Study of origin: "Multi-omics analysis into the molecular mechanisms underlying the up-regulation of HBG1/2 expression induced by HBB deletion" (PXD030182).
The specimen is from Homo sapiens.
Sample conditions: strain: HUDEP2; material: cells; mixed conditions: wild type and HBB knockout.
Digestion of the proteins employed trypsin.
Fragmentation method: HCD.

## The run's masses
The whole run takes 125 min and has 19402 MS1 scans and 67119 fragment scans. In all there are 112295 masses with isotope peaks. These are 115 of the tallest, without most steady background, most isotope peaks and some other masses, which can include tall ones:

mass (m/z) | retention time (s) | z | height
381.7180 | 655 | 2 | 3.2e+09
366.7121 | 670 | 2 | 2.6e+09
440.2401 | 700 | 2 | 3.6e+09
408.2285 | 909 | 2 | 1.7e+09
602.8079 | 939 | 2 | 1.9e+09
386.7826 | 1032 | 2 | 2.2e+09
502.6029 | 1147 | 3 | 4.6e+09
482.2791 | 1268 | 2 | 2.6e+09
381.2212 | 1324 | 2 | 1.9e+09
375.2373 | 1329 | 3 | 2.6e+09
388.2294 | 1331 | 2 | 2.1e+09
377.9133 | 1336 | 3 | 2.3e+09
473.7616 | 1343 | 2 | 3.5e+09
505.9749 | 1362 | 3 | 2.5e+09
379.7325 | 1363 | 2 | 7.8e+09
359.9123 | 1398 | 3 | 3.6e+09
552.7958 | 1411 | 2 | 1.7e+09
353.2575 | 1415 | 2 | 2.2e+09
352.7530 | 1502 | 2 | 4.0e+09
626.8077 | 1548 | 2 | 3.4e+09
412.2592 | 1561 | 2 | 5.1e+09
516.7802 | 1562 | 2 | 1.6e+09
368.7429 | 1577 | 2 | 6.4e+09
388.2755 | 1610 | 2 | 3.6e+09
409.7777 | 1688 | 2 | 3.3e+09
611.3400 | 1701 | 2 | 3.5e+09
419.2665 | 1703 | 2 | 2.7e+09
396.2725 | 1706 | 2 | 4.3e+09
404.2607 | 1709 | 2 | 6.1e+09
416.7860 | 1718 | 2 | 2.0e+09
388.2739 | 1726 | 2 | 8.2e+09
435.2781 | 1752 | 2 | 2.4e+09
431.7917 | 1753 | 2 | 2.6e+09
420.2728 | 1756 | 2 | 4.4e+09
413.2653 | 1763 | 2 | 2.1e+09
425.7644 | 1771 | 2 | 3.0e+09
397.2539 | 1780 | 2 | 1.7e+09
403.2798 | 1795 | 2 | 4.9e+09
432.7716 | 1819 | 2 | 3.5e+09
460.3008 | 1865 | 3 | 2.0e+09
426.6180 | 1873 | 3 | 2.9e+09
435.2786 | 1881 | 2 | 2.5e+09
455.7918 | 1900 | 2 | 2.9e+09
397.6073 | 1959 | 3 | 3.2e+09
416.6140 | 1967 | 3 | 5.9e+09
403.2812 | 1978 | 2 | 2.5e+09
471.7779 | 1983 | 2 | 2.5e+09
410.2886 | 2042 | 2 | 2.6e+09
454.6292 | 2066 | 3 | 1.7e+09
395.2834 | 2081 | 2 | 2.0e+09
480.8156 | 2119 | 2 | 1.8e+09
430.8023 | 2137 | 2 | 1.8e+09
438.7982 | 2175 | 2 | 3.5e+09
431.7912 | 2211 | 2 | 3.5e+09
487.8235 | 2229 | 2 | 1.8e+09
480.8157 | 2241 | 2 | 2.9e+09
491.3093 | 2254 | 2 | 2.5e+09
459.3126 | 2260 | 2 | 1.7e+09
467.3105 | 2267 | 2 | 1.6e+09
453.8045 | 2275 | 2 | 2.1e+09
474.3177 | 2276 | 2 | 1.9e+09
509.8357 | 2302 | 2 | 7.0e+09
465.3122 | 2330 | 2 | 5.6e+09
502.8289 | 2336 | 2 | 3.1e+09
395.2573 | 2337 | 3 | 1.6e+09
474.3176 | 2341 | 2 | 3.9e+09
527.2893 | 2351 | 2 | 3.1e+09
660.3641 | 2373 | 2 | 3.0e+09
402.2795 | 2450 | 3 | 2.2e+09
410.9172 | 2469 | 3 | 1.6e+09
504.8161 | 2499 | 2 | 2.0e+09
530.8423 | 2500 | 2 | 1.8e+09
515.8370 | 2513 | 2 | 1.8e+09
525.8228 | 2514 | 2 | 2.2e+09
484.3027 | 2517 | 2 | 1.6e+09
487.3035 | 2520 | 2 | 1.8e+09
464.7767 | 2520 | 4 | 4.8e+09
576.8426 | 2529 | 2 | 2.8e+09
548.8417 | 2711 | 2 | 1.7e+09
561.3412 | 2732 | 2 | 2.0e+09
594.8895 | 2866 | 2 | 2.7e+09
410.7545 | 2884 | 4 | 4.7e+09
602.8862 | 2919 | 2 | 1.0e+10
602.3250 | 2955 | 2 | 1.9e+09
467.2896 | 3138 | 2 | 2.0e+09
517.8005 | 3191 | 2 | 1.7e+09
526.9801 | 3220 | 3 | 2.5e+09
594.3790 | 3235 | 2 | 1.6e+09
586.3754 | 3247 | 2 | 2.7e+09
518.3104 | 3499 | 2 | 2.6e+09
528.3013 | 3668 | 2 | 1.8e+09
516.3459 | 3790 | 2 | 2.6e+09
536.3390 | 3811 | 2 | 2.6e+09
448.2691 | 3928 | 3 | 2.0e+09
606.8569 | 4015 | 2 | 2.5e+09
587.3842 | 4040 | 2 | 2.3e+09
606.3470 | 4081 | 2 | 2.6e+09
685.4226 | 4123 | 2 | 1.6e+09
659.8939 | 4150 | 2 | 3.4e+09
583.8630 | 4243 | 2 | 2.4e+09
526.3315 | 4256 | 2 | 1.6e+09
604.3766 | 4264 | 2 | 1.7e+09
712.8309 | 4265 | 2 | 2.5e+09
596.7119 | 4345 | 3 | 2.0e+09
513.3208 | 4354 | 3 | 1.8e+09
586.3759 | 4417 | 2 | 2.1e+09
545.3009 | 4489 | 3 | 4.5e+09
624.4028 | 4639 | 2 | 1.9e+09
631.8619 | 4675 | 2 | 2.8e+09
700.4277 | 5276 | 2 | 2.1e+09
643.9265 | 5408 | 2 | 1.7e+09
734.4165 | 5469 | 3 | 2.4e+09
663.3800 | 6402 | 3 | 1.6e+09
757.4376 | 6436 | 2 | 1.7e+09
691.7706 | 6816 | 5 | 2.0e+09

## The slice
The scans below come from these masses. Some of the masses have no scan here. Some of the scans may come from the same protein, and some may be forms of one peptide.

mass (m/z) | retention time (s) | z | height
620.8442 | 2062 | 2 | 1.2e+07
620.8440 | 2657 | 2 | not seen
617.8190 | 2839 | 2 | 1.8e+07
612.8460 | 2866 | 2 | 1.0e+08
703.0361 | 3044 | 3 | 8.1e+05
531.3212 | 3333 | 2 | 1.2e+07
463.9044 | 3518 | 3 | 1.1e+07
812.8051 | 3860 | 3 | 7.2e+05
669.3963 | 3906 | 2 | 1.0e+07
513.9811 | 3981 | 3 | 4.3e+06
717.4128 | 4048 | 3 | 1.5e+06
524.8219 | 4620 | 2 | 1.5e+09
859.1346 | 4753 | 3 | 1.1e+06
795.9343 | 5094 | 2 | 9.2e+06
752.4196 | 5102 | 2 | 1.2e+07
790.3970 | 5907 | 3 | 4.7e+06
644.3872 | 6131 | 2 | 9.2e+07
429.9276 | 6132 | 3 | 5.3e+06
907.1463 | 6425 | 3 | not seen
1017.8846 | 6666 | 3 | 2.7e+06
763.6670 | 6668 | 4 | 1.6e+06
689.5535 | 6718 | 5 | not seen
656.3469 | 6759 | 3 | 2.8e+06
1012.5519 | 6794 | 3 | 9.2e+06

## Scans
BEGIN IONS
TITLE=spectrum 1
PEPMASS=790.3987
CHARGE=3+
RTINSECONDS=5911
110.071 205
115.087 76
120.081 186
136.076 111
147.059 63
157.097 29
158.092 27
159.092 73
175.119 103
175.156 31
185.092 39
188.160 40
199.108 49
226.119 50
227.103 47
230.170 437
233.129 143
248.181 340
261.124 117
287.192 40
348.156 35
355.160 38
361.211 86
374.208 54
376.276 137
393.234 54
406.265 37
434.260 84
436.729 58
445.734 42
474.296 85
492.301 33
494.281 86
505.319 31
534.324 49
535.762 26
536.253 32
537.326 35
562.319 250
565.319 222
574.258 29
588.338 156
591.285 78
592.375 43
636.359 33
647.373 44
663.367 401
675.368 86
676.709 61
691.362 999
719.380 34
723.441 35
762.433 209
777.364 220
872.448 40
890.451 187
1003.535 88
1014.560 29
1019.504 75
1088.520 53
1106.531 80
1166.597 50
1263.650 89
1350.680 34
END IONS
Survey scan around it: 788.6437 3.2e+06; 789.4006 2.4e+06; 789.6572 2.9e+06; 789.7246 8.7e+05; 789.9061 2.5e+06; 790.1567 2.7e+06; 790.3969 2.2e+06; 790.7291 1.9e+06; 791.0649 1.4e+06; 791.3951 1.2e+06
Rank 1: [+229.1629]-MLNSNTESPYLIWNNSTR
ID confidence: 0.99
Other candidates: none
Labelled peaks: 175.119 = y(1)+ | 591.285 = y(5)+ | 777.364 = y(6)+ | 1003.535 = y(8)+ | 1166.597 = y(9)+ | 1263.650 = y(10)+ | 1350.680 = y(11)+ | 361.211 = b(1)+ | 474.296 = b(2)+ | 588.338 = b(3)+ | 675.368 = b(4)+ | 1019.504 = b(7)+ | 1106.531 = b(8)+ | 158.092 = y(1)-NH3+ | 574.258 = y(5)-NH3+ | 872.448 = b(6)-H2O+ | 1088.520 = b(8)-H2O+ | 647.373 = a(4)+ | 348.156 = int SPY | 374.208 = int PYL | 136.076 = imm(Y) | 159.092 = imm(W) | 230.170 = intact tag

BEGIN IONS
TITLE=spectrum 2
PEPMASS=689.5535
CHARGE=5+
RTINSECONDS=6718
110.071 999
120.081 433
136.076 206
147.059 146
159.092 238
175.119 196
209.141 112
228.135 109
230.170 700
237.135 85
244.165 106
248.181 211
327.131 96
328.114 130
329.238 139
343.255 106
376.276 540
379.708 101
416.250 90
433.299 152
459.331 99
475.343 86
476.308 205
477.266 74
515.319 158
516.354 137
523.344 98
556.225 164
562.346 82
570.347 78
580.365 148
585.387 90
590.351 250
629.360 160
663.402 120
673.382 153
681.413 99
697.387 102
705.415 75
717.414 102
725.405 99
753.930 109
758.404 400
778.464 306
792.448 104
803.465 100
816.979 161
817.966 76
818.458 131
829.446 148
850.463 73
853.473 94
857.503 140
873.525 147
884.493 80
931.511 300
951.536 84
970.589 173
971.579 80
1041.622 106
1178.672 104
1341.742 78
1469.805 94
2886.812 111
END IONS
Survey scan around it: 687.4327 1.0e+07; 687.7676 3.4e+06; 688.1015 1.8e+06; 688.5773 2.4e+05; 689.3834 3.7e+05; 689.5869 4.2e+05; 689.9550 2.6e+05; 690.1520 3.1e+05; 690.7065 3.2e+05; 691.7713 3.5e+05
Rank 1: [+229.1629]-WVNEAQEAASSDNIMVQYHALGLLYHVR
ID confidence: 0.90
Other candidates: none
Labelled peaks: 175.119 = y(1)+ | 857.503 = y(7)+ | 970.589 = y(8)+ | 1041.622 = y(9)+ | 1178.672 = y(10)+ | 1341.742 = y(11)+ | 1469.805 = y(12)+ | 850.463 = y(14)++ | 416.250 = b(1)+ | 515.319 = b(2)+ | 629.360 = b(3)+ | 758.404 = b(4)+ | 829.446 = b(5)+ | 110.071 = imm(H) | 136.076 = imm(Y) | 159.092 = imm(W) | 230.170 = intact tag

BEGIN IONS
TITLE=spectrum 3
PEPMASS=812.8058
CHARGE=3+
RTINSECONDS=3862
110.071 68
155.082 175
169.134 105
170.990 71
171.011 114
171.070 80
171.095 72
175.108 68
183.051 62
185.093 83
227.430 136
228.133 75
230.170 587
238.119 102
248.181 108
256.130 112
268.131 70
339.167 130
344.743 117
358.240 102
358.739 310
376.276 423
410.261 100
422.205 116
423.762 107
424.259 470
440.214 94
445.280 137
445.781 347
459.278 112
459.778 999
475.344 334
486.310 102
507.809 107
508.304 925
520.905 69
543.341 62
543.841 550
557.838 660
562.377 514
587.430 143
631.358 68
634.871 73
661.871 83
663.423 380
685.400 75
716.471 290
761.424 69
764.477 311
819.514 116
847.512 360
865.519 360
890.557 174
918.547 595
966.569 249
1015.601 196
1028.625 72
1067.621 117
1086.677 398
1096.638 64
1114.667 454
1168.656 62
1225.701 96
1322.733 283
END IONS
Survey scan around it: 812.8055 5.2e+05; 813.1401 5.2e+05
Rank 1: [+229.1629]-K[+229.1629]EMAPVPGTTTTTTSVK[+229.1629]
ID confidence: 0.99
Other candidates: none
Labelled peaks: 376.276 = y(1)+ | 475.344 = y(2)+ | 562.377 = y(3)+ | 663.423 = y(4)+ | 764.477 = y(5)+ | 865.519 = y(6)+ | 966.569 = y(7)+ | 1067.621 = y(8)+ | 1168.656 = y(9)+ | 1322.733 = y(11)+ | 661.871 = y(11)++ | 587.430 = b(1)+ | 716.471 = b(2)+ | 358.739 = b(2)++ | 847.512 = b(3)+ | 424.259 = b(3)++ | 918.547 = b(4)+ | 459.778 = b(4)++ | 1015.601 = b(5)+ | 508.304 = b(5)++ | 1114.667 = b(6)+ | 557.838 = b(6)++ | 634.871 = b(8)++ | 685.400 = b(9)++ | 819.514 = a(3)+ | 890.557 = a(4)+ | 1086.677 = a(6)+ | 155.082 = int PG | 238.119 = int PGT-H2O | 256.130 = int PGT | 230.170 = intact tag

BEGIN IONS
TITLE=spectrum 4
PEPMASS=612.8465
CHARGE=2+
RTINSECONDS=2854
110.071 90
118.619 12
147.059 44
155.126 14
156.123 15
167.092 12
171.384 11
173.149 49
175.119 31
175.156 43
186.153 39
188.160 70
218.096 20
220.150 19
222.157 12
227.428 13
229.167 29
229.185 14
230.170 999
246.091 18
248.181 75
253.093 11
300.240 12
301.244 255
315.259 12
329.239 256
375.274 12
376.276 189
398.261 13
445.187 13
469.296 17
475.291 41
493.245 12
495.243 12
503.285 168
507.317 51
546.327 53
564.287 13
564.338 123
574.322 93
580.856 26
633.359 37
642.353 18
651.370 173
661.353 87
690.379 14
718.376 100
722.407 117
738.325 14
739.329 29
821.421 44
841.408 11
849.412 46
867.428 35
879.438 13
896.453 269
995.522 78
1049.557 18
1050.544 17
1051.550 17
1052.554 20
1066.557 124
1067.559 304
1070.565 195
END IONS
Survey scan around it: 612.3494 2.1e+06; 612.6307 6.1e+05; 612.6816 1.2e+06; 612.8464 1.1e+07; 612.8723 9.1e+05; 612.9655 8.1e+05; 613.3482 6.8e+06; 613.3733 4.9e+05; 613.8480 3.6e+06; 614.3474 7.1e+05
Rank 1: [+229.1629]-VC[+71.0371]ASGMK[+229.1629]
ID confidence: 0.90
Other candidates: none
Labelled peaks: 376.276 = y(1)+ | 507.317 = y(2)+ | 564.338 = y(3)+ | 651.370 = y(4)+ | 722.407 = y(5)+ | 896.453 = y(6)+ | 329.239 = b(1)+ | 503.285 = b(2)+ | 574.322 = b(3)+ | 661.353 = b(4)+ | 718.376 = b(5)+ | 849.412 = b(6)+ | 633.359 = y(4)-H2O+ | 301.244 = a(1)+ | 475.291 = a(2)+ | 546.327 = a(3)+ | 690.379 = a(5)+ | 821.421 = a(6)+ | 218.096 = int C[+71.0371]A-CO | 246.091 = int C[+71.0371]A | 230.170 = intact tag

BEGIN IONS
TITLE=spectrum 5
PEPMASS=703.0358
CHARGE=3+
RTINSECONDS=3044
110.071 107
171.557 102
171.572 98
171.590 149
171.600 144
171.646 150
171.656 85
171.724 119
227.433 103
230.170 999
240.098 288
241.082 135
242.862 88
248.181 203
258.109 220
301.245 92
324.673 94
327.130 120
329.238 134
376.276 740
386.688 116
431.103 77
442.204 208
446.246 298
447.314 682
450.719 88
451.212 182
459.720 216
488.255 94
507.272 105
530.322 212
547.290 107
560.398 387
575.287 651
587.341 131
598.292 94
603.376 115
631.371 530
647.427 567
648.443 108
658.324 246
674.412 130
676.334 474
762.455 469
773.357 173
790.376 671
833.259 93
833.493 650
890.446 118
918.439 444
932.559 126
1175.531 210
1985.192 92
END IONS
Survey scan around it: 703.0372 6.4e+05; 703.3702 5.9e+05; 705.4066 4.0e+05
Rank 1: [+229.1629]-SEETNQQEVAN[+0.9840]SLAK[+229.1629]
ID confidence: 0.99
Other candidates: none
Labelled peaks: 376.276 = y(1)+ | 447.314 = y(2)+ | 560.398 = y(3)+ | 647.427 = y(4)+ | 762.455 = y(5)+ | 833.493 = y(6)+ | 932.559 = y(7)+ | 446.246 = b(2)+ | 575.287 = b(3)+ | 676.334 = b(4)+ | 790.376 = b(5)+ | 918.439 = b(6)+ | 1175.531 = b(8)+ | 658.324 = b(4)-H2O+ | 773.357 = b(5)-NH3+ | 547.290 = a(3)+ | 890.446 = a(6)+ | 240.098 = int QE-H2O | 258.109 = int QE | 230.170 = intact tag

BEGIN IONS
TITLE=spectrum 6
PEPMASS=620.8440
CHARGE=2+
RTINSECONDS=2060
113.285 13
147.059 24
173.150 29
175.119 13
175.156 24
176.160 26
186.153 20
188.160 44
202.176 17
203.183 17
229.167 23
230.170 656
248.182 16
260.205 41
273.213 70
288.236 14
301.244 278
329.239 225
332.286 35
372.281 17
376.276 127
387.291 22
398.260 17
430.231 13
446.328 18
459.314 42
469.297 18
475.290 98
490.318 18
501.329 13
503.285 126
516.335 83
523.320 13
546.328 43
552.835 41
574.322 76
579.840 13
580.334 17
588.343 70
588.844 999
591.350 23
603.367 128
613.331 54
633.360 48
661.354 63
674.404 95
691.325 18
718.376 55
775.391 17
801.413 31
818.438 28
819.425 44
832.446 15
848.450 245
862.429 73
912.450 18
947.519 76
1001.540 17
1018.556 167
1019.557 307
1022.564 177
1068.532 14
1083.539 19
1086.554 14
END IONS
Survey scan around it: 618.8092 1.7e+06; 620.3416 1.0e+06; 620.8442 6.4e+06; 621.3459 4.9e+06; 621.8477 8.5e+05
Compared with scan 4, the neutral mass is about 16.00 Da heavier. The peaks in common include that scan's b(1)+, b(2)+, b(3)+, b(4)+, b(5)+ and y(1)+. Moved by the same mass: that scan's y(3)+ to 580.334, y(6)+ to 912.450.
Rank 1: [+229.1629]-VC[+71.0371]ASGM[+15.9949]K[+229.1629]
ID confidence: 0.90
Other candidates: none
Labelled peaks: 376.276 = y(1)+ | 580.334 = y(3)+ | 912.450 = y(6)+ | 329.239 = b(1)+ | 503.285 = b(2)+ | 574.322 = b(3)+ | 661.354 = b(4)+ | 718.376 = b(5)+ | 459.314 = y(2)-CH4SO+ | 516.335 = y(3)-CH4SO+ | 603.367 = y(4)-CH4SO+ | 674.404 = y(5)-CH4SO+ | 848.450 = y(6)-CH4SO+ | 801.413 = b(6)-CH4SO+ | 301.244 = a(1)+ | 475.290 = a(2)+ | 546.328 = a(3)+ | 633.360 = a(4)+ | 588.844 = prec-CH4SO++ | 230.170 = intact tag

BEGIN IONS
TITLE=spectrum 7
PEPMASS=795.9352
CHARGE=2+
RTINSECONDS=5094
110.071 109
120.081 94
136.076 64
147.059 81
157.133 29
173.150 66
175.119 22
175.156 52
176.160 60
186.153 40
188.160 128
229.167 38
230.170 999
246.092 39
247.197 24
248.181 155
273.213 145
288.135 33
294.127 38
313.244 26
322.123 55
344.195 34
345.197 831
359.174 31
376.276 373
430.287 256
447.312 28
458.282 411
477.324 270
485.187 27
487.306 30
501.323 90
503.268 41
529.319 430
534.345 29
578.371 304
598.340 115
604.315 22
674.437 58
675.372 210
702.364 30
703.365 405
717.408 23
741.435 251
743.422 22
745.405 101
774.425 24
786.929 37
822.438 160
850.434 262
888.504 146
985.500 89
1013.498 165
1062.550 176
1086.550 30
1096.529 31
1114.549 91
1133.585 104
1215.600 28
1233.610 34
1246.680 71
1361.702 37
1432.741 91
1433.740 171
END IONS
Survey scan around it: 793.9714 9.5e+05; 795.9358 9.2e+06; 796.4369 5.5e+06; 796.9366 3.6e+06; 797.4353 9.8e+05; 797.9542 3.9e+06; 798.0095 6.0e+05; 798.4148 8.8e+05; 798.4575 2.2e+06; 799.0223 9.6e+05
Rank 1: [+229.1629]-DLAC[+71.0371]FYTTK[+229.1629]
ID confidence: 0.90
Other candidates: none
Labelled peaks: 376.276 = y(1)+ | 477.324 = y(2)+ | 578.371 = y(3)+ | 741.435 = y(4)+ | 888.504 = y(5)+ | 1062.550 = y(6)+ | 1133.585 = y(7)+ | 1246.680 = y(8)+ | 345.197 = b(1)+ | 458.282 = b(2)+ | 529.319 = b(3)+ | 703.365 = b(4)+ | 850.434 = b(5)+ | 1013.498 = b(6)+ | 1114.549 = b(7)+ | 1215.600 = b(8)+ | 1096.529 = b(7)-H2O+ | 430.287 = a(2)+ | 501.323 = a(3)+ | 675.372 = a(4)+ | 822.438 = a(5)+ | 985.500 = a(6)+ | 1086.550 = a(7)+ | 786.929 = prec-H2O++ | 246.092 = int AC[+71.0371] | 294.127 = int C[+71.0371]F-CO | 322.123 = int C[+71.0371]F | 359.174 = int LAC[+71.0371] | 485.187 = int C[+71.0371]FY | 120.081 = imm(F) | 136.076 = imm(Y) | 230.170 = intact tag

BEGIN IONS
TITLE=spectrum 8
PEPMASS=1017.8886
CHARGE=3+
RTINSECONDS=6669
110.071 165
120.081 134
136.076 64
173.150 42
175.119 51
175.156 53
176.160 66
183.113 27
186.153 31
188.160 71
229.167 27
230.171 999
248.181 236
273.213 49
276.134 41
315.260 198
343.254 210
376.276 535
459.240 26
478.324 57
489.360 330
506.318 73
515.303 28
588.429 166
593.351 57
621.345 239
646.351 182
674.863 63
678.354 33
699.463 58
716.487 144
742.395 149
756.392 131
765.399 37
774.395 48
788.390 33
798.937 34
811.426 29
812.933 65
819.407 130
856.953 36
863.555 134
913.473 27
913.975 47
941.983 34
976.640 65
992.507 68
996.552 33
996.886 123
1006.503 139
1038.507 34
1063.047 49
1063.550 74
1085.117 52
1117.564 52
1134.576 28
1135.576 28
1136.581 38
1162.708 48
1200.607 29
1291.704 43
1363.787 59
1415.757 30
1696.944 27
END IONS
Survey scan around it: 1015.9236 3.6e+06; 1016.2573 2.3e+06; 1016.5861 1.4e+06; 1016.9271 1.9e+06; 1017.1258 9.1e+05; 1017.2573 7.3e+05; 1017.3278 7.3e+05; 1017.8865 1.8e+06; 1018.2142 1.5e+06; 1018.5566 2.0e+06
Rank 1: [+229.1629]-IYDM[+15.9949]DK[+229.1629]DGYISNGELFQVLK[+229.1629]
ID confidence: 0.99
Other candidates: none
Labelled peaks: 376.276 = y(1)+ | 489.360 = y(2)+ | 588.429 = y(3)+ | 716.487 = y(4)+ | 863.555 = y(5)+ | 976.640 = y(6)+ | 1162.708 = y(8)+ | 1363.787 = y(10)+ | 1696.944 = y(13)+ | 1085.117 = y(15)++ | 343.254 = b(1)+ | 506.318 = b(2)+ | 621.345 = b(3)+ | 678.354 = b(7)++ | 788.390 = b(9)++ | 1038.507 = b(14)++ | 699.463 = y(4)-NH3+ | 819.407 = b(5)-CH4SO+ | 315.260 = a(1)+ | 478.324 = a(2)+ | 593.351 = a(3)+ | 996.552 = prec-CH4SO+++ | 276.134 = int FQ | 120.081 = imm(F) | 136.076 = imm(Y) | 230.171 = intact tag

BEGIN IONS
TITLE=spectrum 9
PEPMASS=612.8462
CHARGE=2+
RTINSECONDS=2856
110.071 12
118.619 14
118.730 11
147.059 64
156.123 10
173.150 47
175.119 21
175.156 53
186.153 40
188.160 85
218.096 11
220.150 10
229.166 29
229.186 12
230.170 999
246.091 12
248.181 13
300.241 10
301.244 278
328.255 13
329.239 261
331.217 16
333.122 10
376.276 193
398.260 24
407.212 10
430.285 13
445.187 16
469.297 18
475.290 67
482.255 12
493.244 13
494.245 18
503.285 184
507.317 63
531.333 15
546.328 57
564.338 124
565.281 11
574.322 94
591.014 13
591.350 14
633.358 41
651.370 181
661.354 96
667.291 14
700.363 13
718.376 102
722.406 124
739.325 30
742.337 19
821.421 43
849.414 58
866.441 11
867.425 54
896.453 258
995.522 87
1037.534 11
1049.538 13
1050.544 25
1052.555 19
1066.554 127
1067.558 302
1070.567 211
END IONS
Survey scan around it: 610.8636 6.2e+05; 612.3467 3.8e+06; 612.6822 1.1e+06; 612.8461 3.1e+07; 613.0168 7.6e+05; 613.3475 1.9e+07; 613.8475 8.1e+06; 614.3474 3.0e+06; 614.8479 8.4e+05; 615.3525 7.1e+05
The same precursor as scan 4 and at about the same time. The peaks in common include scan 4's b(5)+, b(6)+, y(1)+, y(2)+, y(3)+, y(4)+, y(5)+ and y(6)+.
Rank 1: [+229.1629]-VC[+71.0371]ASGMK[+229.1629]
ID confidence: 0.90
Other candidates: none
Labelled peaks: 376.276 = y(1)+ | 507.317 = y(2)+ | 564.338 = y(3)+ | 651.370 = y(4)+ | 722.406 = y(5)+ | 896.453 = y(6)+ | 329.239 = b(1)+ | 503.285 = b(2)+ | 574.322 = b(3)+ | 661.354 = b(4)+ | 718.376 = b(5)+ | 849.414 = b(6)+ | 633.358 = y(4)-H2O+ | 700.363 = b(5)-H2O+ | 301.244 = a(1)+ | 475.290 = a(2)+ | 546.328 = a(3)+ | 821.421 = a(6)+ | 218.096 = int C[+71.0371]A-CO | 246.091 = int C[+71.0371]A | 333.122 = int C[+71.0371]AS | 230.170 = intact tag

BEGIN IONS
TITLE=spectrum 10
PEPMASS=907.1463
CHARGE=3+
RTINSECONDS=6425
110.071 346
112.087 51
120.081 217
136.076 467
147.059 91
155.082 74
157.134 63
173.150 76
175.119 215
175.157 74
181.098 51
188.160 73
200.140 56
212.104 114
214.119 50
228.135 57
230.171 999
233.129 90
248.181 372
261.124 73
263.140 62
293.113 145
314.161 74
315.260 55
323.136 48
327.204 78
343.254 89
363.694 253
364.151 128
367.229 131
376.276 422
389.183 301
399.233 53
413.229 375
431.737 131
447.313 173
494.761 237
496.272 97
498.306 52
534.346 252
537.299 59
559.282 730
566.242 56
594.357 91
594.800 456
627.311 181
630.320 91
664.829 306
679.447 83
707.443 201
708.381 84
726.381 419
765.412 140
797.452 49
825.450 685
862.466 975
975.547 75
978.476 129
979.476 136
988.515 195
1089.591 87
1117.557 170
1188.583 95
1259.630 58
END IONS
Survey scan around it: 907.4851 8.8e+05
Rank 1: [+229.1629]-HEMVVYEAASAIVNLPGC[+71.0371]SAK[+229.1629] with an M+1 precursor
ID confidence: 0.50
Other candidates: [+229.1629]-HEMVVYEAASAIVN[+0.9840]LPGC[+71.0371]SAK[+229.1629] (0.40)
The extra dalton could be deamidation or an isotope peak.
Labelled peaks (first sequence): 376.276 = y(1)+ | 447.313 = y(2)+ | 534.346 = y(3)+ | 765.412 = y(5)+ | 862.466 = y(6)+ | 431.737 = y(6)++ | 975.547 = y(7)+ | 1089.591 = y(8)+ | 367.229 = b(1)+ | 496.272 = b(2)+ | 627.311 = b(3)+ | 314.161 = b(3)++ | 726.381 = b(4)+ | 363.694 = b(4)++ | 825.450 = b(5)+ | 413.229 = b(5)++ | 988.515 = b(6)+ | 494.761 = b(6)++ | 1117.557 = b(7)+ | 559.282 = b(7)++ | 1188.583 = b(8)+ | 594.800 = b(8)++ | 1259.630 = b(9)+ | 630.320 = b(9)++ | 664.829 = b(10)-H2O++ | 797.452 = a(5)+ | 155.082 = int PG | 200.140 = int NL-CO | 214.119 = int VN | 228.135 = int NL | 263.140 = int VY | 293.113 = int YE | 327.204 = int IVN | 364.151 = int YEA | 110.071 = imm(H) | 136.076 = imm(Y) | 230.171 = intact tag

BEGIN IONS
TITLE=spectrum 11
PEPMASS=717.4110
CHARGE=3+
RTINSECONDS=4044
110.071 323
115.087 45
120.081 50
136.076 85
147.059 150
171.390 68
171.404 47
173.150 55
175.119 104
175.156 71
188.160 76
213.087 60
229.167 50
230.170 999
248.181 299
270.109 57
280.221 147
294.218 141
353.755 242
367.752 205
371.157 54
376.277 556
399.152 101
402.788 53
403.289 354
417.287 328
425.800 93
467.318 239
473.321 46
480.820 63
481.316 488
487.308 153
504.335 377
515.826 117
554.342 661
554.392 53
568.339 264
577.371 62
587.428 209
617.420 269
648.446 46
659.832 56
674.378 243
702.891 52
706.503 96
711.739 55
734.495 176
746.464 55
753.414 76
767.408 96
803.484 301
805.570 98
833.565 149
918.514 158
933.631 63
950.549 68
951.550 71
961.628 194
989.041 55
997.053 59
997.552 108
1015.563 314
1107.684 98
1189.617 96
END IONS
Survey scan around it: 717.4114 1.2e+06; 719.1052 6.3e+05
Rank 1: [+229.1629]-K[+229.1629]FVQC[+71.0371]PDGELQK[+229.1629]
ID confidence: 0.90
Other candidates: none
Labelled peaks: 376.277 = y(1)+ | 504.335 = y(2)+ | 617.420 = y(3)+ | 746.464 = y(4)+ | 803.484 = y(5)+ | 918.514 = y(6)+ | 1015.563 = y(7)+ | 1189.617 = y(8)+ | 587.428 = b(1)+ | 294.218 = b(1)++ | 734.495 = b(2)+ | 367.752 = b(2)++ | 833.565 = b(3)+ | 417.287 = b(3)++ | 961.628 = b(4)+ | 481.316 = b(4)++ | 568.339 = b(5)++ | 674.378 = b(7)++ | 702.891 = b(8)++ | 767.408 = b(9)++ | 487.308 = y(2)-NH3+ | 997.552 = y(7)-H2O+ | 706.503 = a(2)+ | 805.570 = a(3)+ | 933.631 = a(4)+ | 711.739 = prec-NH3+++ | 213.087 = int PD | 270.109 = int PDG | 399.152 = int PDGE | 120.081 = imm(F) | 230.170 = intact tag

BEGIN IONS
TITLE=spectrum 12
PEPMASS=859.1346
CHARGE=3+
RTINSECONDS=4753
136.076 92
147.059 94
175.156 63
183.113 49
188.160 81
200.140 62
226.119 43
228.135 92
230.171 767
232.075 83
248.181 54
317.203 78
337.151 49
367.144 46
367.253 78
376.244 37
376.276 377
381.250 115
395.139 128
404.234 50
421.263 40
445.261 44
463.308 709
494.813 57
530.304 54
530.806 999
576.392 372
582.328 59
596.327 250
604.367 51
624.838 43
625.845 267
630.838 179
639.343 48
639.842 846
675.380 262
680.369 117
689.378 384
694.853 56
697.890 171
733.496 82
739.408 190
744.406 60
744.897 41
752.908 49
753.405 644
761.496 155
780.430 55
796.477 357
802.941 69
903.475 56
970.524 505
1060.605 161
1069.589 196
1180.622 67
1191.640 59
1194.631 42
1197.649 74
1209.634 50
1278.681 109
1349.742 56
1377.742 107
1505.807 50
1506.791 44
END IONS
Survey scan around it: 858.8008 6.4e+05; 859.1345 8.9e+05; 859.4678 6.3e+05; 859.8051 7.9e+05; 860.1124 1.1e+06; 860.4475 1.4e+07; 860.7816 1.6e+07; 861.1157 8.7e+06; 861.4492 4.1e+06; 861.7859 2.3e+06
Rank 1: [+229.1629]-ASK[+229.1629]P[+15.9949]SDMSVQVC[+71.0371]GYISK[+229.1629] with an M+1 precursor
ID confidence: 0.85
Other candidates: none
Labelled peaks: 376.276 = y(1)+ | 463.308 = y(2)+ | 576.392 = y(3)+ | 796.477 = y(5)+ | 970.524 = y(6)+ | 1069.589 = y(7)+ | 1197.649 = y(8)+ | 1060.605 = b(6)+ | 530.806 = b(6)++ | 1191.640 = b(7)+ | 596.327 = b(7)++ | 1278.681 = b(8)+ | 639.842 = b(8)++ | 1377.742 = b(9)+ | 689.378 = b(9)++ | 1505.807 = b(10)+ | 753.405 = b(10)++ | 802.941 = b(11)++ | 1180.622 = y(8)-NH3+ | 421.263 = b(4)-NH3++ | 630.838 = b(8)-H2O++ | 680.369 = b(9)-H2O++ | 744.406 = b(10)-H2O++ | 744.897 = b(10)-NH3++ | 1349.742 = a(9)+ | 200.140 = int VQ-CO | 228.135 = int VQ | 232.075 = int C[+71.0371]G | 395.139 = int C[+71.0371]GY | 136.076 = imm(Y) | 230.171 = intact tag

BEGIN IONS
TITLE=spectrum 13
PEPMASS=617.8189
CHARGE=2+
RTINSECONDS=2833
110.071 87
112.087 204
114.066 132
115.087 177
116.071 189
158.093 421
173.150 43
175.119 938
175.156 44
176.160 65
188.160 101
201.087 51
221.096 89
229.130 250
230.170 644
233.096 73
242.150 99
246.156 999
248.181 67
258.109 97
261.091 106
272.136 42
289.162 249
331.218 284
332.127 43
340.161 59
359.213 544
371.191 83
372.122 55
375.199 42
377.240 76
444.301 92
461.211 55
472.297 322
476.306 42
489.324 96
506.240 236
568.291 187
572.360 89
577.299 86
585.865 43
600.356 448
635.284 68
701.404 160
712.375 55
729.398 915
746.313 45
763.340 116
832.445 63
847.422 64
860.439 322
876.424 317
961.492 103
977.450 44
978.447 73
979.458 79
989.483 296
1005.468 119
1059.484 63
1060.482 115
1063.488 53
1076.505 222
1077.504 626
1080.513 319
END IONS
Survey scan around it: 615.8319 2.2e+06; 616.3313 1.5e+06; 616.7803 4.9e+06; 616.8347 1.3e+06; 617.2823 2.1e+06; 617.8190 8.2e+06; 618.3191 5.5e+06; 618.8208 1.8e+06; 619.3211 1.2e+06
Rank 1: [+229.1629]-ELQEMEAR
ID confidence: 0.99
Other candidates: none
Labelled peaks: 175.119 = y(1)+ | 246.156 = y(2)+ | 375.199 = y(3)+ | 506.240 = y(4)+ | 635.284 = y(5)+ | 763.340 = y(6)+ | 876.424 = y(7)+ | 359.213 = b(1)+ | 472.297 = b(2)+ | 600.356 = b(3)+ | 729.398 = b(4)+ | 860.439 = b(5)+ | 989.483 = b(6)+ | 158.093 = y(1)-NH3+ | 229.130 = y(2)-NH3+ | 746.313 = y(6)-NH3+ | 712.375 = b(4)-NH3+ | 331.218 = a(1)+ | 444.301 = a(2)+ | 572.360 = a(3)+ | 701.404 = a(4)+ | 832.445 = a(5)+ | 961.492 = a(6)+ | 201.087 = int EA | 233.096 = int EM-CO | 242.150 = int LQ | 258.109 = int QE | 261.091 = int EM | 332.127 = int MEA | 371.191 = int LQE | 112.087 = imm(R-NH3) | 230.170 = intact tag

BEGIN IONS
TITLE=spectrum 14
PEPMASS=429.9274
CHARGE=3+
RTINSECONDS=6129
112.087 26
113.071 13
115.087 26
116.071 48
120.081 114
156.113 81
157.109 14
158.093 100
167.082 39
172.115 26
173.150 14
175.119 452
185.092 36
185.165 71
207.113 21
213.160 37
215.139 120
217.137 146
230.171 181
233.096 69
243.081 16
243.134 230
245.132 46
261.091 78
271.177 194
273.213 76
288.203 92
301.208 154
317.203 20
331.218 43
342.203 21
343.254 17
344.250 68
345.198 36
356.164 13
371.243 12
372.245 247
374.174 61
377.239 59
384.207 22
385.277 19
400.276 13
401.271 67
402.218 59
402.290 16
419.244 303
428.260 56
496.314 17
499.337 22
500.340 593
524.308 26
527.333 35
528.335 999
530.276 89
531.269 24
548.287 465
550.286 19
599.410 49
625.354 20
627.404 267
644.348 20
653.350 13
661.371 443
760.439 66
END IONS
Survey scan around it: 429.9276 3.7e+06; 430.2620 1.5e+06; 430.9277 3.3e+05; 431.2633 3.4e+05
Rank 1: [+229.1629]-AAGVVLEMIR
ID confidence: 0.99
Other candidates: none
Labelled peaks: 175.119 = y(1)+ | 288.203 = y(2)+ | 419.244 = y(3)+ | 548.287 = y(4)+ | 661.371 = y(5)+ | 760.439 = y(6)+ | 301.208 = b(1)+ | 372.245 = b(2)+ | 528.335 = b(4)+ | 627.404 = b(5)+ | 157.109 = y(1)-H2O+ | 158.093 = y(1)-NH3+ | 271.177 = y(2)-NH3+ | 402.218 = y(3)-NH3+ | 530.276 = y(4)-H2O+ | 644.348 = y(5)-NH3+ | 273.213 = a(1)+ | 344.250 = a(2)+ | 401.271 = a(3)+ | 500.340 = a(4)+ | 599.410 = a(5)+ | 185.165 = int VL-CO | 213.160 = int VL | 215.139 = int LE-CO | 217.137 = int MI-CO | 233.096 = int EM-CO | 243.081 = int EM-H2O | 243.134 = int LE | 245.132 = int MI | 261.091 = int EM | 342.203 = int VLE | 356.164 = int LEM-H2O | 374.174 = int LEM | 112.087 = imm(R-NH3) | 230.171 = intact tag

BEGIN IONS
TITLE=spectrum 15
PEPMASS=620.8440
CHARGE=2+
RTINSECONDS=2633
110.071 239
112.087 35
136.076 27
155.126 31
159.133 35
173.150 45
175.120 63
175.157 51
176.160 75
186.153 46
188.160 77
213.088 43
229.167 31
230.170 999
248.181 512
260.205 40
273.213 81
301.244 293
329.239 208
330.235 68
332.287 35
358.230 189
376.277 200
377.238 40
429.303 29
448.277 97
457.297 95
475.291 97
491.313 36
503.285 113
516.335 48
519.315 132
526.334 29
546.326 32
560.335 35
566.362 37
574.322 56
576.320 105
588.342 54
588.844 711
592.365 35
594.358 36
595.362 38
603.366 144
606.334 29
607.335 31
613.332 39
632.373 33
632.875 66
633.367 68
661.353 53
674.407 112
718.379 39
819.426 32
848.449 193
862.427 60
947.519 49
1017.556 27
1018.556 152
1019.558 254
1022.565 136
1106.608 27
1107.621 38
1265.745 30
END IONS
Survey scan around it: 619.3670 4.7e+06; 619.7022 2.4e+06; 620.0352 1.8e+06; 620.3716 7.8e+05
The same precursor as scan 6, but 10 min later. The peaks in common include that scan's b(1)+, b(2)+, b(3)+, b(4)+, b(5)+ and y(1)+.
Rank 1: [+229.1629]-VC[+71.0371]ASGM[+15.9949]K[+229.1629]
ID confidence: 0.90
Other candidates: none
Labelled peaks: 376.277 = y(1)+ | 329.239 = b(1)+ | 503.285 = b(2)+ | 574.322 = b(3)+ | 661.353 = b(4)+ | 718.379 = b(5)+ | 516.335 = y(3)-CH4SO+ | 603.366 = y(4)-CH4SO+ | 674.407 = y(5)-CH4SO+ | 848.449 = y(6)-CH4SO+ | 301.244 = a(1)+ | 475.291 = a(2)+ | 546.326 = a(3)+ | 588.844 = prec-CH4SO++ | 230.170 = intact tag

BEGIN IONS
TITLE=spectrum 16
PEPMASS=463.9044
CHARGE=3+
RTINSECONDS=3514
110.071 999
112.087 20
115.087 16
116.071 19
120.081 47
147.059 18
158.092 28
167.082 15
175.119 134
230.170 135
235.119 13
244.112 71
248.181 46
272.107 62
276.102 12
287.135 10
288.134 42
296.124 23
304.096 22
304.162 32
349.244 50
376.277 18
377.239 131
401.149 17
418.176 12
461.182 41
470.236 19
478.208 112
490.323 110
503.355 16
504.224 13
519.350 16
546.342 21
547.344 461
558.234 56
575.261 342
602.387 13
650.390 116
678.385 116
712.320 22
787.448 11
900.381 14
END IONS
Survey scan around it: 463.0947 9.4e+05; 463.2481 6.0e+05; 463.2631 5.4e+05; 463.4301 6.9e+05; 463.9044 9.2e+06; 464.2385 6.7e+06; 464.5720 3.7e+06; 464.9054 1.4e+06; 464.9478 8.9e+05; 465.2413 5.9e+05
Rank 1: [+229.1629]-FLGMHPC[+71.0371]ER
ID confidence: 0.90
Other candidates: none
Labelled peaks: 175.119 = y(1)+ | 304.162 = y(2)+ | 478.208 = y(3)+ | 575.261 = y(4)+ | 288.134 = y(4)++ | 712.320 = y(5)+ | 900.381 = y(7)+ | 377.239 = b(1)+ | 490.323 = b(2)+ | 547.344 = b(3)+ | 678.385 = b(4)+ | 158.092 = y(1)-NH3+ | 287.135 = y(2)-NH3+ | 461.182 = y(3)-NH3+ | 558.234 = y(4)-NH3+ | 349.244 = a(1)+ | 519.350 = a(3)+ | 650.390 = a(4)+ | 235.119 = int HP | 244.112 = int PC[+71.0371]-CO | 272.107 = int PC[+71.0371] | 276.102 = int C[+71.0371]E-CO | 304.096 = int C[+71.0371]E | 401.149 = int PC[+71.0371]E | 110.071 = imm(H) | 112.087 = imm(R-NH3) | 120.081 = imm(F) | 230.170 = intact tag

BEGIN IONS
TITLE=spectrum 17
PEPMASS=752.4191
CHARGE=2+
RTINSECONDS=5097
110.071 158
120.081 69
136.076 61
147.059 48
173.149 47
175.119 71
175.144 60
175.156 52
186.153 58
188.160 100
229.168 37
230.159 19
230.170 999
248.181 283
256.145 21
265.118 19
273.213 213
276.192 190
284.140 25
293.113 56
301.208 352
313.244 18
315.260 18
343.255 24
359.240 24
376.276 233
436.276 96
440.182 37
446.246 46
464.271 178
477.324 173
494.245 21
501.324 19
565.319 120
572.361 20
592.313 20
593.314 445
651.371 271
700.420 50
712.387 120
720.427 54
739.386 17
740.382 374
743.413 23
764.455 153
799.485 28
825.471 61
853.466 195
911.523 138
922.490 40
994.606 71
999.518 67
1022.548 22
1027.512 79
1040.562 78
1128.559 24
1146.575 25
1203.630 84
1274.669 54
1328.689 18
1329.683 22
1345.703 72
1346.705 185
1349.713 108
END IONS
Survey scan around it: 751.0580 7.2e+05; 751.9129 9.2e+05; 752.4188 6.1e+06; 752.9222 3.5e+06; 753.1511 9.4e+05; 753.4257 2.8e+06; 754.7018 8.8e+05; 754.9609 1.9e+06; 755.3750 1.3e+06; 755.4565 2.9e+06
Rank 1: [+229.1629]-AYEFLC[+71.0371]TK[+229.1629]
ID confidence: 0.90
Other candidates: none
Labelled peaks: 376.276 = y(1)+ | 477.324 = y(2)+ | 651.371 = y(3)+ | 764.455 = y(4)+ | 911.523 = y(5)+ | 1040.562 = y(6)+ | 1203.630 = y(7)+ | 301.208 = b(1)+ | 464.271 = b(2)+ | 593.314 = b(3)+ | 740.382 = b(4)+ | 853.466 = b(5)+ | 1027.512 = b(6)+ | 1128.559 = b(7)+ | 1022.548 = y(6)-H2O+ | 273.213 = a(1)+ | 436.276 = a(2)+ | 565.319 = a(3)+ | 712.387 = a(4)+ | 825.471 = a(5)+ | 999.518 = a(6)+ | 743.413 = prec-H2O++ | 265.118 = int YE-CO | 293.113 = int YE | 440.182 = int YEF | 120.081 = imm(F) | 136.076 = imm(Y) | 230.170 = intact tag

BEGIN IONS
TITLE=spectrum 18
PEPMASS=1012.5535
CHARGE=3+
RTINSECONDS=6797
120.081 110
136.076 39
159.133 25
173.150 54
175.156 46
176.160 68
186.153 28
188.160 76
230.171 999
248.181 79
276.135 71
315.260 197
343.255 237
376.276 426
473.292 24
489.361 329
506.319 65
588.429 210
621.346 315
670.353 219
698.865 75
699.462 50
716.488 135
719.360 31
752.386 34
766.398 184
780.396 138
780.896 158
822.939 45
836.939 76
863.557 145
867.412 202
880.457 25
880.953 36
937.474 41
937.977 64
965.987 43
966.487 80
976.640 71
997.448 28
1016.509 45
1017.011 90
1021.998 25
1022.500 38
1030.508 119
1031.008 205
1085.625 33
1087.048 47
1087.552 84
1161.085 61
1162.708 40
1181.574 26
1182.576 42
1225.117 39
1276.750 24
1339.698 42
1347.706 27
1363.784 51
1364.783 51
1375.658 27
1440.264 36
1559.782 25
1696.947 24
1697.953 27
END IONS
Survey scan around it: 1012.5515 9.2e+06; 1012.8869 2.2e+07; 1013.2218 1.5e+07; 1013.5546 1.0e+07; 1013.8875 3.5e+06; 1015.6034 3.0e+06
Against scan 8, the neutral mass is about 16.01 Da lighter. Recurring here: scan 8's y(2)+, y(3)+, y(4)+, y(5)+, y(6)+, y(8)+, y(10)+ and y(13)+. Shifted by that mass, divided by the ion's charge: that scan's b(7)++ to 670.353, b(9)++ to 780.396, b(14)++ to 1030.508.
Rank 1: [+229.1629]-IYDMDK[+229.1629]DGYISNGELFQVLK[+229.1629]
ID confidence: 0.99
Other candidates: none
Labelled peaks: 376.276 = y(1)+ | 489.361 = y(2)+ | 588.429 = y(3)+ | 716.488 = y(4)+ | 863.557 = y(5)+ | 976.640 = y(6)+ | 1162.708 = y(8)+ | 1276.750 = y(9)+ | 1363.784 = y(10)+ | 1696.947 = y(13)+ | 343.255 = b(1)+ | 506.319 = b(2)+ | 621.346 = b(3)+ | 752.386 = b(4)+ | 867.412 = b(5)+ | 1339.698 = b(7)+ | 670.353 = b(7)++ | 698.865 = b(8)++ | 1559.782 = b(9)+ | 780.396 = b(9)++ | 836.939 = b(10)++ | 880.457 = b(11)++ | 937.474 = b(12)++ | 965.987 = b(13)++ | 1030.508 = b(14)++ | 1087.048 = b(15)++ | 699.462 = y(4)-NH3+ | 1021.998 = b(14)-NH3++ | 315.260 = a(1)+ | 276.135 = int FQ | 473.292 = int DK[+229.1629] | 719.360 = int DMDK[+229.1629] | 120.081 = imm(F) | 136.076 = imm(Y) | 230.171 = intact tag | 780.896 = b(9)++ iso1 | 880.953 = b(11)++ iso1 | 937.977 = b(12)++ iso1 | 966.487 = b(13)++ iso1 | 1022.500 = b(14)-NH3++ iso1 | 1031.008 = b(14)++ iso1 | 1087.552 = b(15)++ iso1 | 1364.783 = y(10)+ iso1 | 1697.953 = y(13)+ iso1

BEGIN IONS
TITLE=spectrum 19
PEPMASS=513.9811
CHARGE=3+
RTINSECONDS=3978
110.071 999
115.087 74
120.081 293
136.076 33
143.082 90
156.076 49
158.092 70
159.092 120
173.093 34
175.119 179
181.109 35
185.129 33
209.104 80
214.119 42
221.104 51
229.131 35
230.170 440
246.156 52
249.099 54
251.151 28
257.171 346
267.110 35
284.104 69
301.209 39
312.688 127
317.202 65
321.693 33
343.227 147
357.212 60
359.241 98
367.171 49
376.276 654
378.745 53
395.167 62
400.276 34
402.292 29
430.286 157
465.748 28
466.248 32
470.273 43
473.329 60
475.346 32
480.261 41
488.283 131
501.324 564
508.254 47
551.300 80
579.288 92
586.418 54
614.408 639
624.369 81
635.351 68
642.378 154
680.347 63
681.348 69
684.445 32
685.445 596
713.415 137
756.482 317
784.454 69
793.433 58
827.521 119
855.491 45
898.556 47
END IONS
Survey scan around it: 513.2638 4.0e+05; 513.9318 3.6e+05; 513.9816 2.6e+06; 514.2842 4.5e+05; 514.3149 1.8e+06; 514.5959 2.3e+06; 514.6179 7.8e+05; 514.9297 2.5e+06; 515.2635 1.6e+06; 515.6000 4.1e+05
Rank 1: [+229.1629]-SLALAAAAEHK[+229.1629]
ID confidence: 0.99
Other candidates: none
Labelled peaks: 376.276 = y(1)+ | 257.171 = y(2)++ | 642.378 = y(3)+ | 321.693 = y(3)++ | 713.415 = y(4)+ | 357.212 = y(4)++ | 784.454 = y(5)+ | 855.491 = y(6)+ | 317.202 = b(1)+ | 430.286 = b(2)+ | 501.324 = b(3)+ | 614.408 = b(4)+ | 685.445 = b(5)+ | 756.482 = b(6)+ | 827.521 = b(7)+ | 898.556 = b(8)+ | 624.369 = y(3)-H2O+ | 312.688 = y(3)-H2O++ | 402.292 = a(2)+ | 473.329 = a(3)+ | 586.418 = a(4)+ | 115.087 = int AA-CO | 143.082 = int AA | 185.129 = int LA | 214.119 = int AAA | 249.099 = int EH-H2O | 267.110 = int EH | 110.071 = imm(H) | 230.170 = intact tag

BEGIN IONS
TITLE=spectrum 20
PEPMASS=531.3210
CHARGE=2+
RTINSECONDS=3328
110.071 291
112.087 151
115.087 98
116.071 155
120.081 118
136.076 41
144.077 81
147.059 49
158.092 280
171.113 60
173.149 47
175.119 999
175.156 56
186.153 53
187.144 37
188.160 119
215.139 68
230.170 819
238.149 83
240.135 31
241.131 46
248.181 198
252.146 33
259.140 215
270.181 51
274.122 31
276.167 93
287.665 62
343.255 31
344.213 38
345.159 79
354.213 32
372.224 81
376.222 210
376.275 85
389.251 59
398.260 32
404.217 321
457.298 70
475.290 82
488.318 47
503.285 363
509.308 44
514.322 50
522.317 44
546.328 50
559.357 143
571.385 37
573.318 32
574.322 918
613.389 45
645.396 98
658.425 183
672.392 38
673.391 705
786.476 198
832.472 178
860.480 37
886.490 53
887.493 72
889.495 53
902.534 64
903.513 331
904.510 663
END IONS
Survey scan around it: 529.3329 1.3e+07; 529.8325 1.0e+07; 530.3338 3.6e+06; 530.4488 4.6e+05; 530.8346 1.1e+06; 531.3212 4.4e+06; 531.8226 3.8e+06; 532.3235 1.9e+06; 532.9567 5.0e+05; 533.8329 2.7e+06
Rank 1: [+229.1629]-C[+71.0371]VAVLTR
ID confidence: 0.90
Other candidates: none
Labelled peaks: 175.119 = y(1)+ | 276.167 = y(2)+ | 389.251 = y(3)+ | 488.318 = y(4)+ | 559.357 = y(5)+ | 658.425 = y(6)+ | 404.217 = b(1)+ | 503.285 = b(2)+ | 574.322 = b(3)+ | 673.391 = b(4)+ | 786.476 = b(5)+ | 158.092 = y(1)-NH3+ | 259.140 = y(2)-NH3+ | 372.224 = y(3)-NH3+ | 376.222 = a(1)+ | 475.290 = a(2)+ | 546.328 = a(3)+ | 645.396 = a(4)+ | 522.317 = prec-H2O++ | 171.113 = int VA | 187.144 = int LT-CO | 215.139 = int LT | 270.181 = int VAV | 112.087 = imm(R-NH3) | 230.170 = intact tag

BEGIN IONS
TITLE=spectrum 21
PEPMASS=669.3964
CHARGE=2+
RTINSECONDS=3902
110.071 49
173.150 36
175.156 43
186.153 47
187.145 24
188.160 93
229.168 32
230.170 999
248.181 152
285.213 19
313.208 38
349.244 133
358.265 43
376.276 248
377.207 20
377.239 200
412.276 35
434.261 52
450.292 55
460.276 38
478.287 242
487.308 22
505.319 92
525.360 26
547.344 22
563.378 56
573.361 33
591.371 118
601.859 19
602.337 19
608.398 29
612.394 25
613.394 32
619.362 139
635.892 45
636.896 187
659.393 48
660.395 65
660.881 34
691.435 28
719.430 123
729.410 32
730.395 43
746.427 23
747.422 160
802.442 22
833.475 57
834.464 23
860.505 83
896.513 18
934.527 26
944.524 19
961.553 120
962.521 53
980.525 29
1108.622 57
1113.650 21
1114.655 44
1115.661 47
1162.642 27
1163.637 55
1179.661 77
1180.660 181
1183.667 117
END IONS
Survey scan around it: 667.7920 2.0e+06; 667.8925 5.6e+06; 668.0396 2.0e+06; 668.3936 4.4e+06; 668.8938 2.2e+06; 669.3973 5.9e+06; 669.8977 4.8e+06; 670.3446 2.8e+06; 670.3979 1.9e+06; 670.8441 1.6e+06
Rank 1: [+229.1629]-FTIQNEK[+229.1629]
ID confidence: 0.99
Other candidates: none
Labelled peaks: 376.276 = y(1)+ | 505.319 = y(2)+ | 619.362 = y(3)+ | 747.422 = y(4)+ | 860.505 = y(5)+ | 961.553 = y(6)+ | 377.239 = b(1)+ | 478.287 = b(2)+ | 591.371 = b(3)+ | 719.430 = b(4)+ | 833.475 = b(5)+ | 962.521 = b(6)+ | 358.265 = y(1)-H2O+ | 487.308 = y(2)-H2O+ | 602.337 = y(3)-NH3+ | 729.410 = y(4)-H2O+ | 730.395 = y(4)-NH3+ | 944.524 = y(6)-NH3+ | 460.276 = b(2)-H2O+ | 573.361 = b(3)-H2O+ | 349.244 = a(1)+ | 450.292 = a(2)+ | 563.378 = a(3)+ | 691.435 = a(4)+ | 934.527 = a(6)+ | 660.395 = prec-H2O++ | 660.881 = prec-NH3++ | 230.170 = intact tag

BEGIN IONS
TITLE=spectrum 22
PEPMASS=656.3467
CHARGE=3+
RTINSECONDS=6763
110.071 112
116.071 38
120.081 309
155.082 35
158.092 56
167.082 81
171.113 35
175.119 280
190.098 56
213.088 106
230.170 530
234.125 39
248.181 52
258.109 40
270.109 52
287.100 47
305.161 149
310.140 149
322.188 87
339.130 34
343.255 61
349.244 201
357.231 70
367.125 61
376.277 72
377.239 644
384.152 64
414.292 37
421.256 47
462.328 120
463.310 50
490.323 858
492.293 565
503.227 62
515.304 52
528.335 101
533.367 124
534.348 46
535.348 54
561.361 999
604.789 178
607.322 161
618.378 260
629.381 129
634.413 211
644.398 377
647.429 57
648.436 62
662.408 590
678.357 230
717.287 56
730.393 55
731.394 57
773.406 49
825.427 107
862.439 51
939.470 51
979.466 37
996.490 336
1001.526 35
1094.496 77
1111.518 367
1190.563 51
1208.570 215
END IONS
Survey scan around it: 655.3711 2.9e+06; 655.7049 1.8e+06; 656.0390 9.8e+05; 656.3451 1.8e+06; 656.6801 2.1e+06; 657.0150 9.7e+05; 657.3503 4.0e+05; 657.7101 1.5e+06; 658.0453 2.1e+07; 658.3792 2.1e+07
Rank 1: [+229.1629]-FLATPPN[+0.9840]GNFADAVFR
ID confidence: 0.99
Other candidates: none
Labelled peaks: 175.119 = y(1)+ | 322.188 = y(2)+ | 421.256 = y(3)+ | 492.293 = y(4)+ | 607.322 = y(5)+ | 678.357 = y(6)+ | 825.427 = y(7)+ | 939.470 = y(8)+ | 996.490 = y(9)+ | 1111.518 = y(10)+ | 1208.570 = y(11)+ | 604.789 = y(11)++ | 377.239 = b(1)+ | 490.323 = b(2)+ | 561.361 = b(3)+ | 662.408 = b(4)+ | 158.092 = y(1)-NH3+ | 305.161 = y(2)-NH3+ | 979.466 = y(9)-NH3+ | 1094.496 = y(10)-NH3+ | 1190.563 = y(11)-H2O+ | 644.398 = b(4)-H2O+ | 349.244 = a(1)+ | 462.328 = a(2)+ | 533.367 = a(3)+ | 634.413 = a(4)+ | 171.113 = int AV | 213.088 = int PN[+0.9840] | 258.109 = int ADA | 270.109 = int PN[+0.9840]G | 287.100 = int N[+0.9840]GN | 310.140 = int PPN[+0.9840] | 384.152 = int PN[+0.9840]GN | 120.081 = imm(F) | 230.170 = intact tag

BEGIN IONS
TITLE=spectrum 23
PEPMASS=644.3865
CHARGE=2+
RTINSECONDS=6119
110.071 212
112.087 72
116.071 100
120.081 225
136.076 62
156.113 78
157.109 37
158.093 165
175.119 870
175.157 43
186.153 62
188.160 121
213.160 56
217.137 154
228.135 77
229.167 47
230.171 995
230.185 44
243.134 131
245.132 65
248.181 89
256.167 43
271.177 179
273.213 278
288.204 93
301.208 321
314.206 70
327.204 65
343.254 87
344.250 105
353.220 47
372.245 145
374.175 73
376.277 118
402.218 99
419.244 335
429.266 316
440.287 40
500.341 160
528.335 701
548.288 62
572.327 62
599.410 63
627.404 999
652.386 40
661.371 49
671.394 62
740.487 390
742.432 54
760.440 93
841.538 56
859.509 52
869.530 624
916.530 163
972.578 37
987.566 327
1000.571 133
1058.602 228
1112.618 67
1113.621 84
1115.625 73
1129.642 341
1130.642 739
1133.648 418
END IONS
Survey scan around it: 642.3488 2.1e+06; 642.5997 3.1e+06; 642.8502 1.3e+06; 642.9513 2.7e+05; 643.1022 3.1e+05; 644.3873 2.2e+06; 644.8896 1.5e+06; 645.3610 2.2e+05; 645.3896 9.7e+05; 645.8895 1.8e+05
Same neutral mass as scan 14, in a different charge state and at about the same time. The peaks in common include that scan's b(4)+, b(5)+, y(1)+, y(2)+, y(3)+, y(4)+, y(5)+ and y(6)+.
Rank 1: [+229.1629]-AAGVVLEMIR
ID confidence: 0.99
Other candidates: none
Labelled peaks: 175.119 = y(1)+ | 288.204 = y(2)+ | 419.244 = y(3)+ | 548.288 = y(4)+ | 661.371 = y(5)+ | 760.440 = y(6)+ | 859.509 = y(7)+ | 916.530 = y(8)+ | 987.566 = y(9)+ | 301.208 = b(1)+ | 372.245 = b(2)+ | 429.266 = b(3)+ | 528.335 = b(4)+ | 627.404 = b(5)+ | 740.487 = b(6)+ | 869.530 = b(7)+ | 1000.571 = b(8)+ | 157.109 = y(1)-H2O+ | 158.093 = y(1)-NH3+ | 271.177 = y(2)-NH3+ | 402.218 = y(3)-NH3+ | 742.432 = y(6)-H2O+ | 273.213 = a(1)+ | 344.250 = a(2)+ | 500.341 = a(4)+ | 599.410 = a(5)+ | 841.538 = a(7)+ | 972.578 = a(8)+ | 213.160 = int VL | 217.137 = int MI-CO | 228.135 = int AGV | 243.134 = int LE | 245.132 = int MI | 256.167 = int GVV | 327.204 = int AGVV | 374.175 = int LEM | 112.087 = imm(R-NH3) | 230.171 = intact tag

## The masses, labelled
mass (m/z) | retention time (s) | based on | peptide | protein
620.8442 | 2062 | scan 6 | [+229.1629]-VC[+71.0371]ASGM[+15.9949]K[+229.1629] | ACAT1
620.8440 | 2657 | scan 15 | [+229.1629]-VC[+71.0371]ASGM[+15.9949]K[+229.1629] | ACAT1
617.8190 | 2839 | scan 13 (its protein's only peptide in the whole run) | [+229.1629]-ELQEMEAR | DNAJC21 (rests on one peptide)
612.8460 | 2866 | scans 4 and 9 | [+229.1629]-VC[+71.0371]ASGMK[+229.1629] | ACAT1
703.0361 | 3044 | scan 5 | [+229.1629]-SEETNQQEVAN[+0.9840]SLAK[+229.1629] | DNAJC13
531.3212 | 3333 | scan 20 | [+229.1629]-C[+71.0371]VAVLTR | DNAJC13
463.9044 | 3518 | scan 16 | [+229.1629]-FLGMHPC[+71.0371]ER | COPG1
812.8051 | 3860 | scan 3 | [+229.1629]-K[+229.1629]EMAPVPGTTTTTTSVK[+229.1629] | RNF40
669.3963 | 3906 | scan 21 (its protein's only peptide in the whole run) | [+229.1629]-FTIQNEK[+229.1629] | PLSCR1 (rests on one peptide)
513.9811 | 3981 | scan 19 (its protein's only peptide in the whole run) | [+229.1629]-SLALAAAAEHK[+229.1629] | SPESP1 (rests on one peptide)
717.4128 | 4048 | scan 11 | [+229.1629]-K[+229.1629]FVQC[+71.0371]PDGELQK[+229.1629] | RUVBL2
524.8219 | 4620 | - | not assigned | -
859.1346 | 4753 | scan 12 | [+229.1629]-ASK[+229.1629]P[+15.9949]SDMSVQVC[+71.0371]GYISK[+229.1629] with an M+1 precursor | DNAJC13
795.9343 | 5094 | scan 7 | [+229.1629]-DLAC[+71.0371]FYTTK[+229.1629] | DNAJC13
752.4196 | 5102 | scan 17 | [+229.1629]-AYEFLC[+71.0371]TK[+229.1629] | DNAJC13
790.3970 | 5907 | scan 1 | [+229.1629]-MLNSNTESPYLIWNNSTR | DNAJC13
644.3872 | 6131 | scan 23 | [+229.1629]-AAGVVLEMIR | RUVBL2
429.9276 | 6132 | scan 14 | [+229.1629]-AAGVVLEMIR | RUVBL2
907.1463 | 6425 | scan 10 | [+229.1629]-HEMVVYEAASAIVNLPGC[+71.0371]SAK[+229.1629] with an M+1 precursor (uncertain) | COPG1
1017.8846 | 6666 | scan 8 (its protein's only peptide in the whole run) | [+229.1629]-IYDM[+15.9949]DK[+229.1629]DGYISNGELFQVLK[+229.1629] | PPP3R1 (or a close relative) (rests on one peptide)
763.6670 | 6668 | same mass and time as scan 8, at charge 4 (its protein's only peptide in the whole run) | [+229.1629]-IYDM[+15.9949]DK[+229.1629]DGYISNGELFQVLK[+229.1629] | PPP3R1 (or a close relative) (rests on one peptide)
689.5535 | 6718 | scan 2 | [+229.1629]-WVNEAQEAASSDNIMVQYHALGLLYHVR | COPG1
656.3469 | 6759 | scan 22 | [+229.1629]-FLATPPN[+0.9840]GNFADAVFR | DNAJC13
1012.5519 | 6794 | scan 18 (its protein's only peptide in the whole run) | [+229.1629]-IYDMDK[+229.1629]DGYISNGELFQVLK[+229.1629] | PPP3R1 (or a close relative) (rests on one peptide)

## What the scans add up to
- Scans 1, 5, 7, 12, 17, 20 and 22: 7 peptides of DnaJ homolog subfamily C member 13 (DNAJC13, O75165). These scans cover residues 9-17, 361-376, 1349-1356, 1456-1479, 1566-1580 and 1632-1649 of its 2243 residues.
- Scans 2, 10 and 16: 3 peptides of Coatomer subunit gamma-1 (COPG1, Q9Y678). These scans cover residues 177-204, 263-283 and 807-815 of its 874 residues.
- Scans 11, 14 and 23: 2 peptides of RuvB-like 2 (RUVBL2, Q9Y230). These scans cover residues 55-64 and 223-234 of its 463 residues.